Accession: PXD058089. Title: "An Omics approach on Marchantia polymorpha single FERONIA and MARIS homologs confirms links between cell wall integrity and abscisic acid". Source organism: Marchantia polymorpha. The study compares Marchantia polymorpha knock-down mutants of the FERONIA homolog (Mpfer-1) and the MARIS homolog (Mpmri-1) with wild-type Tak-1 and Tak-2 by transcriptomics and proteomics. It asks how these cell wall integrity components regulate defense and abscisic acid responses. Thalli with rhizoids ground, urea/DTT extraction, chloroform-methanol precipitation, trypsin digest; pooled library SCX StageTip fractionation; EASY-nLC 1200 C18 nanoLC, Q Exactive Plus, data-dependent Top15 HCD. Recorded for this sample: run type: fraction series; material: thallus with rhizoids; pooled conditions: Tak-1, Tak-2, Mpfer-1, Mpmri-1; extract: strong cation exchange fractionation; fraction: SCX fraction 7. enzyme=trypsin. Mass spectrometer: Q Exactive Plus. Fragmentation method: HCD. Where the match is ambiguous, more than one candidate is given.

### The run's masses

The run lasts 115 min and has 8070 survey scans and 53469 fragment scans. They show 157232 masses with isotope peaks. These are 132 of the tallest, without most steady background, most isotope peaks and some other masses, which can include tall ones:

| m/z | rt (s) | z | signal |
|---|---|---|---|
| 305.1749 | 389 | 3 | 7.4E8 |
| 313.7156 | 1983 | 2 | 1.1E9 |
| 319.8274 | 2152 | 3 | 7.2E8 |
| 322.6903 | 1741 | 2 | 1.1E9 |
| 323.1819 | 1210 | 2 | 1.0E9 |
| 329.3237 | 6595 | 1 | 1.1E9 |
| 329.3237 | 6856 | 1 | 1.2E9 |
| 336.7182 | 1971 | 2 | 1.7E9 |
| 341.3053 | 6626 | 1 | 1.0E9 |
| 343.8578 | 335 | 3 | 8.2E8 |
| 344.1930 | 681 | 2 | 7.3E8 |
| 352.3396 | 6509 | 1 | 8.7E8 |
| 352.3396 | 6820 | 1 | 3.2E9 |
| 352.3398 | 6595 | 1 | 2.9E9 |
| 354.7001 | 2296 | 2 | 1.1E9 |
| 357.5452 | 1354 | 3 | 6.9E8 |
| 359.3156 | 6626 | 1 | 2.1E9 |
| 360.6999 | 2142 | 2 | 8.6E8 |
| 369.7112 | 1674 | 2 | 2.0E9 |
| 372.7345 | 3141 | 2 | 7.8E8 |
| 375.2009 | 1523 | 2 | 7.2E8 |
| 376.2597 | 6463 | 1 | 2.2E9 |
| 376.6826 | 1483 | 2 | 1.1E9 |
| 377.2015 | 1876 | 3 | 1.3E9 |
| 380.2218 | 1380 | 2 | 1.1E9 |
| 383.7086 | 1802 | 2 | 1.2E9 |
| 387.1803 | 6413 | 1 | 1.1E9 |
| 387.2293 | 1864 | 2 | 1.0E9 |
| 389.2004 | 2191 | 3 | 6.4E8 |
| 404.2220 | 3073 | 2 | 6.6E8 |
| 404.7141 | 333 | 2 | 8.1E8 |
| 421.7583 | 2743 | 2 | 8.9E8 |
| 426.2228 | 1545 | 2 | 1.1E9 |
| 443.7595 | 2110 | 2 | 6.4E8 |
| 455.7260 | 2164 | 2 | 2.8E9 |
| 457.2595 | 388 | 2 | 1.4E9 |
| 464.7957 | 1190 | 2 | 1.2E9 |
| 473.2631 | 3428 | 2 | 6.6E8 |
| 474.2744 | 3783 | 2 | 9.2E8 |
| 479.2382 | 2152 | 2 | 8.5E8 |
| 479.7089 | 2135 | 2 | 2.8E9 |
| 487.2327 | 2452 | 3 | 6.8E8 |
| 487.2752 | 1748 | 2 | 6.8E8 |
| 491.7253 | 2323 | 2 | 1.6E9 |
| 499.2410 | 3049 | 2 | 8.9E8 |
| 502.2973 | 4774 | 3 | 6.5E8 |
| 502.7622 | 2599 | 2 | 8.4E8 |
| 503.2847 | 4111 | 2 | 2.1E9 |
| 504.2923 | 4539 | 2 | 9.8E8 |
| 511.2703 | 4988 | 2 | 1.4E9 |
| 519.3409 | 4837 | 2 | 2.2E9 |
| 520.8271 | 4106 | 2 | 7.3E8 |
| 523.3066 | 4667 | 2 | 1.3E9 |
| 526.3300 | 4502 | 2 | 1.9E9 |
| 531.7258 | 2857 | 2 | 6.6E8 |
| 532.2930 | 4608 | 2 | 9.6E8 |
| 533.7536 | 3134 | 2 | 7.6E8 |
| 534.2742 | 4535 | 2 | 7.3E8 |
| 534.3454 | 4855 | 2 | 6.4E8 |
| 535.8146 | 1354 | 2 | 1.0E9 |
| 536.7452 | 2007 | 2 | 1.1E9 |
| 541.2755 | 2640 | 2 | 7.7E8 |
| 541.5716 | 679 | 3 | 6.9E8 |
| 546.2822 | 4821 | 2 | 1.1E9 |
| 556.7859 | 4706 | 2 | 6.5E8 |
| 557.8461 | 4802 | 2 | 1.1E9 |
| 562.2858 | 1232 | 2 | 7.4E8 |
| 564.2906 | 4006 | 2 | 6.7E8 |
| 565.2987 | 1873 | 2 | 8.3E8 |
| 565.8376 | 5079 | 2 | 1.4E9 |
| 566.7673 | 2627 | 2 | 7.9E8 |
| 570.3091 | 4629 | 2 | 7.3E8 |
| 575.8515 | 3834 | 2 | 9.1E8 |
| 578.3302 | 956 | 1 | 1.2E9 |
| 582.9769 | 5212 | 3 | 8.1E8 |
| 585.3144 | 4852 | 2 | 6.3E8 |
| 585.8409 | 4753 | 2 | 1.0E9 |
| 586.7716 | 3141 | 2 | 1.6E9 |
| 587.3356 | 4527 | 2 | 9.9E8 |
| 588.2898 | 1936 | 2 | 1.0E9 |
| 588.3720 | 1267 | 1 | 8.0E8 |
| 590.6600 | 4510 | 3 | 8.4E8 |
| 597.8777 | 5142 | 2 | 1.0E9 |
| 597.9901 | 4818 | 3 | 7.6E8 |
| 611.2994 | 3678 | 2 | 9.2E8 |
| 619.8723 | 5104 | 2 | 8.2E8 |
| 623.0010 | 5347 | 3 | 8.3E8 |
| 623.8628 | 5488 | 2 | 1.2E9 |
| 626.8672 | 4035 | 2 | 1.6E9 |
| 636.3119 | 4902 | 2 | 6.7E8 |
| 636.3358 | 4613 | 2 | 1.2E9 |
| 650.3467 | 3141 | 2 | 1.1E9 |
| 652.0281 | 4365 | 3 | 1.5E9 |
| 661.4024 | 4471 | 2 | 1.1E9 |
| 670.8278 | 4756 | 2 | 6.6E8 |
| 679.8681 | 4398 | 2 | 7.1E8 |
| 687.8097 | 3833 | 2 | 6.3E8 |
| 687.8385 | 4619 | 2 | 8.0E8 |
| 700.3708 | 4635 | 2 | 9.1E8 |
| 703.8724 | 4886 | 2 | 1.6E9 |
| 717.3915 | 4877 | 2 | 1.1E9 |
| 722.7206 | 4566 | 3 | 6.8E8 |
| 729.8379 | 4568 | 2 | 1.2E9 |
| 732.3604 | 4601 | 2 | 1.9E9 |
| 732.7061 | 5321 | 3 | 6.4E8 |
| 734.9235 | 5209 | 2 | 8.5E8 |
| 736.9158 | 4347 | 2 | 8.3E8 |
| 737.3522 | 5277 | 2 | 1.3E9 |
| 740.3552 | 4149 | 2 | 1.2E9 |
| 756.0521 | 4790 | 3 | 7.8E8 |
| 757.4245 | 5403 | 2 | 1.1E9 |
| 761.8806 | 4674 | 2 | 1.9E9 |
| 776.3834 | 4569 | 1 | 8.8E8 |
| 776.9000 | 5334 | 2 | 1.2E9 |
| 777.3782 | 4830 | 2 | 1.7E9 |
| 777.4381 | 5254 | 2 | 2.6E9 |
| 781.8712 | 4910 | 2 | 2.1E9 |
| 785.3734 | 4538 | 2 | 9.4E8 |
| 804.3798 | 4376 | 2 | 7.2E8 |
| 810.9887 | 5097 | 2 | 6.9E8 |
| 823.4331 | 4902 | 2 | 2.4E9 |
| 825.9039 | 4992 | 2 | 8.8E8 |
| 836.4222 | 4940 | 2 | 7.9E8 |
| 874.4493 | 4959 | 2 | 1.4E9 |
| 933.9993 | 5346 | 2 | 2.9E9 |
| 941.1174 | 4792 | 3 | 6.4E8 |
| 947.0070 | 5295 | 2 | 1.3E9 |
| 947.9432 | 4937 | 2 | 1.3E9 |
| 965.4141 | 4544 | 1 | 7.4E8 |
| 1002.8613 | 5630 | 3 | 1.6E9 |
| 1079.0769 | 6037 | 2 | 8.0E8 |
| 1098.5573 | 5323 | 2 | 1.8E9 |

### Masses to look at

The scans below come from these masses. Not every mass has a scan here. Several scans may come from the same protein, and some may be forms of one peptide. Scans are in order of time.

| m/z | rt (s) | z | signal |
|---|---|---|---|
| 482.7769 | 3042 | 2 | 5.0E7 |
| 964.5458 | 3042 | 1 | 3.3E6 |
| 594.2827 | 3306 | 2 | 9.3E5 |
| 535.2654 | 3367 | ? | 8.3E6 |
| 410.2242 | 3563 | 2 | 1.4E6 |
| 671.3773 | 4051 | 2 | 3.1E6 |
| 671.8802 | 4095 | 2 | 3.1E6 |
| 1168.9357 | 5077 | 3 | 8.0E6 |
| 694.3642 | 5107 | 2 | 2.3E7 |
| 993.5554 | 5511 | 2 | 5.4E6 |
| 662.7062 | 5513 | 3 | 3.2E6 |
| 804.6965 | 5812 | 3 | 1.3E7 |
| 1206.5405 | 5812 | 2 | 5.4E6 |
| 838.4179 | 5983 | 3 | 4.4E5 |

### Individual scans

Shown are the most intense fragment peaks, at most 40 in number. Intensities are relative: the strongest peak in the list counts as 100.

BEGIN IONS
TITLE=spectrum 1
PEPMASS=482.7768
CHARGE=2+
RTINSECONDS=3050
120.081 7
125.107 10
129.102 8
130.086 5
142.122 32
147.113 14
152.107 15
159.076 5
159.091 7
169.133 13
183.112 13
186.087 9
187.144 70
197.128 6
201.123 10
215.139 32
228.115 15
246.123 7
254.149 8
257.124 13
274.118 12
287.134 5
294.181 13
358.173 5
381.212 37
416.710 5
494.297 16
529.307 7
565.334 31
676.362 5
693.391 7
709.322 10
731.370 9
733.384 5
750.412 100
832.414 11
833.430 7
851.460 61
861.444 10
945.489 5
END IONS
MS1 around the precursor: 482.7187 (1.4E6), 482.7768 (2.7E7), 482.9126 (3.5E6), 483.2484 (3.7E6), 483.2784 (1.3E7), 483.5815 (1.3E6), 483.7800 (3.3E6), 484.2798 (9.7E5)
Explained peaks: 750.412 y7, 187.144 a2, 851.460 y8, 381.212 y3, 215.139 b2, 565.334 y5, 494.297 y4, 147.113 y1, 294.181 y2, 257.124 int. GQA, 183.112 int. LS-H2O, 201.123 int. LS, 186.087 int. GQ, 129.102 y1-H2O, 254.149 b3-H2O, 693.391 y6, 120.081 imm. F, 197.128 b2-H2O, 676.362 y6-NH3, 287.134 int. TGQ, 358.173 int. TGQA, 733.384 y7-NH3, 159.076 int. TG, 130.086 y1-NH3
Peptide matches:
#1 LTGQALSFK (0.99)

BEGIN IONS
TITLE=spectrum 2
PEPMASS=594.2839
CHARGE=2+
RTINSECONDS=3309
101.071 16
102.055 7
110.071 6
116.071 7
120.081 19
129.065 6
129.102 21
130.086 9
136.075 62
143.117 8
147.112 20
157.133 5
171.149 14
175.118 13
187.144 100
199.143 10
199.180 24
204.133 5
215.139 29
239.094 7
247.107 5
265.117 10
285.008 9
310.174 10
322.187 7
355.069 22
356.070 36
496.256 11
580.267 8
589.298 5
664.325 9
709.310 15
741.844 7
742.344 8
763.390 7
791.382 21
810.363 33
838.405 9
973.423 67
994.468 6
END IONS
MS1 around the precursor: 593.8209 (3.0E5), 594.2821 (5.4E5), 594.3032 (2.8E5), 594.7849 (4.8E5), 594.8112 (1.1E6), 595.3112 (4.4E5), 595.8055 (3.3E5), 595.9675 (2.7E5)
Explained peaks: 187.144 a2, 973.423 y7, 136.075 imm. Y, 810.363 y6, 215.139 b2, 120.081 imm. F, 709.310 y5, 175.118 y1, 265.117 int. YT, 580.267 y4, 102.055 imm. E, 322.187 y2, 247.107 int. YT-H2O
Peptide matches:
#1 TLYTEEEFR (0.99)

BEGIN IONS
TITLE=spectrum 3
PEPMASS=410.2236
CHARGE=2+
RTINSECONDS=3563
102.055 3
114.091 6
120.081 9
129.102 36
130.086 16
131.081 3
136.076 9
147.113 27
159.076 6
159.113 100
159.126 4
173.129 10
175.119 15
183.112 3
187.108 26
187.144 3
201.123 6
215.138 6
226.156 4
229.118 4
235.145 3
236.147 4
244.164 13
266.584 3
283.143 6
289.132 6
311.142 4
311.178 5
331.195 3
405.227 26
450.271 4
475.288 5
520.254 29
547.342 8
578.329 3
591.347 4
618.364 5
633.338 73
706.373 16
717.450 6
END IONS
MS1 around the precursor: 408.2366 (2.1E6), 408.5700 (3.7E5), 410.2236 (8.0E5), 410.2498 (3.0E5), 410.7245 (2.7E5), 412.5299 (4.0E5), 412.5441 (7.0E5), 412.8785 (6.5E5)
Explained peaks: 159.113 a2, 633.338 y5, 520.254 y4, 405.227 y3, 187.108 b2, 175.119 y1, 289.132 y2-NH3, 201.123 int. LD-CO, 229.118 int. LD
Peptide matches:
#1 SVLDVMR (0.95)

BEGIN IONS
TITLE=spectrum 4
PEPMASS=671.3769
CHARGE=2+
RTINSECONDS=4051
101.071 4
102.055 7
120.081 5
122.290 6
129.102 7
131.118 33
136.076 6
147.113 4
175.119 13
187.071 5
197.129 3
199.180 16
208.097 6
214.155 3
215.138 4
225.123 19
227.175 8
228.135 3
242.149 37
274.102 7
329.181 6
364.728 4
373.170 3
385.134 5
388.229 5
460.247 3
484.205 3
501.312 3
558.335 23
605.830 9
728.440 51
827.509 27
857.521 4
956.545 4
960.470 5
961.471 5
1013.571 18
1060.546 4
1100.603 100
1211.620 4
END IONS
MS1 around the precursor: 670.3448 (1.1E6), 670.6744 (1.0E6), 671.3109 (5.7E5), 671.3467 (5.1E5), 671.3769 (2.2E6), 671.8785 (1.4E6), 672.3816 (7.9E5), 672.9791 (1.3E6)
Explained peaks: 1100.603 y11, 728.440 y7, 242.149 b2, 827.509 y8, 558.335 y5, 225.123 b2-NH3, 1013.571 y10, 175.119 y1, 605.830 y12-H2O++, 274.102 int. SGE, 102.055 imm. E, 329.181 b3, 388.229 y3, 187.071 int. GE, 956.545 y9, 101.071 imm. Q, 501.312 y4, 373.170 int. SGEV, 228.135 int. LN, 214.155 a2
Peptide matches:
#1 LQSGEVGIGLNVR (0.99)

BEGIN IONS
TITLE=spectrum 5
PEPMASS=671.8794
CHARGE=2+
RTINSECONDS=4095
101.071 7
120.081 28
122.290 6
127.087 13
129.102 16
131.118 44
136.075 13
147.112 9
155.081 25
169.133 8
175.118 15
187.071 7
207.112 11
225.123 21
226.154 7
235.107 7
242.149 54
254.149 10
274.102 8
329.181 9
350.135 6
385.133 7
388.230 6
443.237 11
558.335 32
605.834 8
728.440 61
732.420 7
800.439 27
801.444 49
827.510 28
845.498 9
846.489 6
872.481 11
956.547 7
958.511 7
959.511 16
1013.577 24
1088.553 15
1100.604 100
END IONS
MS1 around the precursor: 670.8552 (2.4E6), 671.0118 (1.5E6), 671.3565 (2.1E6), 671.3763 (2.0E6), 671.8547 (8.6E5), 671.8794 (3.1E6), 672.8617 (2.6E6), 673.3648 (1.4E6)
Explained peaks: 1100.604 y11, 728.440 y7, 242.149 b2, 558.335 y5, 827.510 y8, 1013.577 y10, 225.123 b2-NH3, 175.118 y1, 329.181 b3, 605.834 y12-H2O++, 274.102 int. SGE, 101.071 imm. Q, 187.071 int. GE, 956.547 y9, 388.230 y3
Peptide matches:
#1 LQSGEVGIGLNVR at M+1 (0.99)

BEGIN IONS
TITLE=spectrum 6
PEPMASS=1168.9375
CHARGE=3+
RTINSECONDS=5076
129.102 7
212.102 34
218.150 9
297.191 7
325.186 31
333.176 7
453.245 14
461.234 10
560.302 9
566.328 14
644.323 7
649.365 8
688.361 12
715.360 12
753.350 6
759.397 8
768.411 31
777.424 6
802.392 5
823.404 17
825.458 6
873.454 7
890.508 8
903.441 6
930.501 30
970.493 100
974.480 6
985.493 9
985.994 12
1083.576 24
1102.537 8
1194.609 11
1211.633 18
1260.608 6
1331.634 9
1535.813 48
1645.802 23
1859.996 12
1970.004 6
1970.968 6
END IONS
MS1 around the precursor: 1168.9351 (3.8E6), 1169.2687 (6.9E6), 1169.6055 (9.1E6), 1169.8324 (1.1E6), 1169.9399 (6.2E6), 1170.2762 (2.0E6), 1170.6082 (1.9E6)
Explained peaks: 970.493 y10, 1535.813 y15, 212.102 int. PN, 768.411 y15++, 325.186 int. NLP, 930.501 y18++, 1083.576 y11, 1645.802 b17, 1211.633 y12, 823.404 b17++, 566.328 int. PNIQL, 453.245 int. PNIQ, 985.994 b20++ isotope, 715.360 b7, 1859.996 y18, 688.361 y7, 1194.609 y12-NH3, 461.234 y4, 985.493 b20++, 218.150 y2, 1331.634 b14, 560.302 y5, 649.365 int. PNLPNI, 1102.537 b11, 759.397 y8, 297.191 b3-H2O, 129.102 y1-H2O, 333.176 y3, 644.323 b6, 1260.608 b13, 974.480 b10, 903.441 b9, 802.392 b8
Peptide matches:
#1 SKVEEAASTAQSAASNLPNLPNIQLPNAGAVQDAK (0.99)

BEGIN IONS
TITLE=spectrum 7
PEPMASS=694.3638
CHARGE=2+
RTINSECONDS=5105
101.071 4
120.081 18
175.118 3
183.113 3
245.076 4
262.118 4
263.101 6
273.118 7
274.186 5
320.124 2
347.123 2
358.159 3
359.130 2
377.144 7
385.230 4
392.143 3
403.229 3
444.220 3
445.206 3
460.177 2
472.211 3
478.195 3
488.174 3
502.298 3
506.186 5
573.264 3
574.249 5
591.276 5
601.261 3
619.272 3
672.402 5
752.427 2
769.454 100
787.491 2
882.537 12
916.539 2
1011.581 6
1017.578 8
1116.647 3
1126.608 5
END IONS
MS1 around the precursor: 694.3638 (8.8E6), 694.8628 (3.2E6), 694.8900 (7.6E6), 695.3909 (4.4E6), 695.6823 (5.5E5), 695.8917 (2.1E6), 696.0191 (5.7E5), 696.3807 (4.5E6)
Explained peaks: 769.454 y7, 120.081 imm. F, 882.537 y8, 377.144 b4, 263.101 int. FD, 1011.581 y9, 1126.608 y10, 274.186 y2, 506.186 b5, 672.402 y6, 591.276 a6, 245.076 int. DE, 385.230 y7++, 262.118 b3, 175.118 y1, 619.272 b6, 488.174 b5-H2O, 403.229 y3, 502.298 y4, 358.159 int. DEL, 392.143 int. FDE, 478.195 a5, 601.261 b6-H2O, 752.427 y7-NH3, 320.124 int. GFD, 359.130 b4-H2O
Peptide matches:
#1 GGFDELPGLVEVR (0.99)

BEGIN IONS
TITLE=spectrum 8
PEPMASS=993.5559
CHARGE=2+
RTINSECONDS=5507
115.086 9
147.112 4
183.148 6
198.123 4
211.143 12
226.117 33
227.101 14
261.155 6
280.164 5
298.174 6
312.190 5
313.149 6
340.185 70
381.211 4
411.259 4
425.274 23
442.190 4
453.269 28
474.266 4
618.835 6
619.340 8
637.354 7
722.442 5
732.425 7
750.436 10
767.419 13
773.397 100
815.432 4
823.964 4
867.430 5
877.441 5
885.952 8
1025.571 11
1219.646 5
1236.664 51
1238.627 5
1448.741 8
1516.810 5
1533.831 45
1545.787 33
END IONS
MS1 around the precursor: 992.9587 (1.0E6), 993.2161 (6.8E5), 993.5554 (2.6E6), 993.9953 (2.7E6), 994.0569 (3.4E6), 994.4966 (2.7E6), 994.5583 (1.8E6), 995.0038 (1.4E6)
Explained peaks: 340.185 b3, 1236.664 y11, 1533.831 y14, 453.269 b4, 425.274 a4, 227.101 int. PE, 767.419 y14++, 211.143 b2, 1025.571 y9, 750.436 b7, 619.340 b6-H2O, 637.354 b6, 732.425 b7-H2O, 183.148 a2, 298.174 int. IPS, 618.835 y11++, 261.155 y2, 722.442 a7, 1516.810 y14-NH3, 280.164 int. IPS-H2O, 312.190 a3, 1219.646 y11-NH3, 147.112 y1, 411.259 int. IPSI, 474.266 y4, 815.432 y7, 823.964 y15++
Peptide matches:
#1 LPEIPSIPNPLNNLNVNK (0.99)
Likely co-fragmented peptide: ESPQPPLEELWSNVYAK (2+, m/z 994.00): 381.211 y3, 442.190 b4, 867.430 y7, 1448.741 y12, 1545.787 y13

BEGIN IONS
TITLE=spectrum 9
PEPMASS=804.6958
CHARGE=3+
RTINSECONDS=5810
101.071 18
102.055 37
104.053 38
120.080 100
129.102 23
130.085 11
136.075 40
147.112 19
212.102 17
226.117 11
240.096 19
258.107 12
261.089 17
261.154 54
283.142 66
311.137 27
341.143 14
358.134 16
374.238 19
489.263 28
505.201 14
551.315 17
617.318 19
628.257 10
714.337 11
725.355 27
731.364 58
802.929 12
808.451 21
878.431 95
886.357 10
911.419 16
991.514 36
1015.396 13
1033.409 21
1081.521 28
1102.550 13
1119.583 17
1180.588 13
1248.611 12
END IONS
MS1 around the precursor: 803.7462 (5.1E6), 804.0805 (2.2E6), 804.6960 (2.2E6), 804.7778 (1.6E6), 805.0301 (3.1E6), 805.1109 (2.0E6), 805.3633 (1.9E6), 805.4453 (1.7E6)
Explained peaks: 120.080 imm. F, 878.431 y7, 283.142 a2, 731.364 y6, 261.154 y2, 136.075 imm. Y, 104.053 imm. M, 102.055 imm. E, 991.514 y8, 489.263 y4, 311.137 b2, 129.102 y1-H2O, 1033.409 b8, 147.112 y1, 240.096 int. EQ-H2O, 374.238 y3, 617.318 y5, 101.071 imm. Q, 261.089 int. EM, 358.134 int. NQD, 505.201 int. FNQD, 1015.396 b8-H2O, 1102.550 y9-NH3, 258.107 int. EQ, 1248.611 y10, 714.337 y6-NH3, 130.085 y1-NH3, 628.257 b5, 886.357 b7-H2O
Peptide matches:
#1 FYTTDFEEMEQLFNQDINK (0.99)

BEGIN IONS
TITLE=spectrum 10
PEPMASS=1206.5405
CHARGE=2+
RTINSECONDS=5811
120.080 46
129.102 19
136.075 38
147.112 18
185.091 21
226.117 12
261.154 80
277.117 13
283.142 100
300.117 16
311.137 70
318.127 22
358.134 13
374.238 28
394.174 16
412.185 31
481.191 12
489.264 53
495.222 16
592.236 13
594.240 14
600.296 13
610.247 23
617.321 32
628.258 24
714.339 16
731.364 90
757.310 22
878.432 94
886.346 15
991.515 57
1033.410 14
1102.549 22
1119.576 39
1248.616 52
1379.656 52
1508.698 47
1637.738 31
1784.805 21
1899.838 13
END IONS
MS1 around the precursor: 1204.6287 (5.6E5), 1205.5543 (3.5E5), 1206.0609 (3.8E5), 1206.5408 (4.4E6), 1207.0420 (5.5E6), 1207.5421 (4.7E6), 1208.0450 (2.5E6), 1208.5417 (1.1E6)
Same neutral mass as scan 9, in a different charge state and at about the same time. The peaks in common include scan 9's y2, y3, y4, y5, y6, y7, y8 and y10.
Explained peaks: 283.142 a2, 878.432 y7, 731.364 y6, 261.154 y2, 311.137 b2, 991.515 y8, 489.264 y4, 1248.616 y10, 1379.656 y11, 1508.698 y12, 120.080 imm. F, 1119.576 y9, 136.075 imm. Y, 617.321 y5, 1637.738 y13, 412.185 b3, 374.238 y3, 628.258 b5, 610.247 b5-H2O, 1102.549 y9-NH3, 757.310 b6-H2O, 318.127 int. TTD, 1784.805 y14, 129.102 y1-H2O, 147.112 y1, 495.222 b4-H2O, 394.174 b3-H2O, 714.339 y6-NH3, 300.117 int. TTD-H2O, 1033.410 b8, 277.117 int. FE, 1899.838 y15, 600.296 y5-NH3, 358.134 int. NQD, 481.191 int. YTTD
Peptide matches:
#1 FYTTDFEEMEQLFNQDINK (0.99)

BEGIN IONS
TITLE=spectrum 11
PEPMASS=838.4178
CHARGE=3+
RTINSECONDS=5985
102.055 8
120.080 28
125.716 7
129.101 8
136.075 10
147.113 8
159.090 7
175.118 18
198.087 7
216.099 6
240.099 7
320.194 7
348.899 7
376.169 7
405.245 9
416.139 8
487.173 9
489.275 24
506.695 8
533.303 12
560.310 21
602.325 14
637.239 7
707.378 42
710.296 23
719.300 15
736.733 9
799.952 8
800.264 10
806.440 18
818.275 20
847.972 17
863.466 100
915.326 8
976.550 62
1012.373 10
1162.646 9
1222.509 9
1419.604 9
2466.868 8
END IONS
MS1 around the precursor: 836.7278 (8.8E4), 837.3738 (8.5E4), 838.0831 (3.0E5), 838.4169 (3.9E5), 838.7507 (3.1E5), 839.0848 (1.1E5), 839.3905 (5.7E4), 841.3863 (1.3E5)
Explained peaks: 863.466 y8, 976.550 y9, 707.378 y6, 120.080 imm. F, 489.275 y4, 560.310 y5, 818.275 b9, 806.440 y7, 175.118 y1, 847.972 y16++, 533.303 int. PPPLQ, 1012.373 b11, 800.264 b9-H2O, 1162.646 y11, 405.245 int. PPPL, 1222.509 b13, 1419.604 b15-H2O, 487.173 b6, 416.139 b5, 915.326 b10, 102.055 imm. E
Peptide matches:
#1 GGN(deam)GEASDEPPPLQSVLGVFASLNR at M+1 (0.90)

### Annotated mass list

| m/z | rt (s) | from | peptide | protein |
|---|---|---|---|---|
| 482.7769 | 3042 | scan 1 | LTGQALSFK | Expansin (A0A176WGZ2) |
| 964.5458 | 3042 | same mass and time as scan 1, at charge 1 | LTGQALSFK | Expansin (A0A176WGZ2) |
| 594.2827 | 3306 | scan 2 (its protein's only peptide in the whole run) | TLYTEEEFR | Myb-like domain-containing protein (A0A176WHM3) (rests on one peptide) |
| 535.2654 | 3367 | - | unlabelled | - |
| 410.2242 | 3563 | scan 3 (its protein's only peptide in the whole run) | SVLDVMR | Fe2OG dioxygenase domain-containing protein (A0A176VG69) (rests on one peptide) |
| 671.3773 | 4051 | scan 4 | LQSGEVGIGLNVR | DUF1995 domain-containing protein (A0A176WJB0) |
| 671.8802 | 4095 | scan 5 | LQSGEVGIGLNVR at M+1 | DUF1995 domain-containing protein (A0A176WJB0) |
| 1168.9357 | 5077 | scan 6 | SKVEEAASTAQSAASNLPNLPNIQLPNAGAVQDAK | Uncharacterized protein (A0A2R6W875) |
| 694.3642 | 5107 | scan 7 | GGFDELPGLVEVR | DUF1995 domain-containing protein (A0A176WJB0) |
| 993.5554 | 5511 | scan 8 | LPEIPSIPNPLNNLNVNK | Uncharacterized protein (A0A2R6W875) |
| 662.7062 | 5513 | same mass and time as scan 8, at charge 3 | LPEIPSIPNPLNNLNVNK | Uncharacterized protein (A0A2R6W875) |
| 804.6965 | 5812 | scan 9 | FYTTDFEEMEQLFNQDINK | magnesium-protoporphyrin IX monomethyl ester (oxidative) cyclase (A0A176WAM2) |
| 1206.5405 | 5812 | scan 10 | FYTTDFEEMEQLFNQDINK | magnesium-protoporphyrin IX monomethyl ester (oxidative) cyclase (A0A176WAM2) |
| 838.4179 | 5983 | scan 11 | GGN(deam)GEASDEPPPLQSVLGVFASLNR at M+1 | DUF1995 domain-containing protein (A0A176WJB0) |

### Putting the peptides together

- Scans 4, 5, 7 and 11: 3 peptides of DUF1995 domain-containing protein (AXG93_4085s1120, A0A176WJB0). These scans cover residues 91-103, 267-279 and 349-373 of its 380 residues.
- Scans 6 and 8: 2 peptides of Uncharacterized protein (MARPO_0130s0011, A0A2R6W875). These scans cover residues 97-131 and 270-287 of its 371 residues.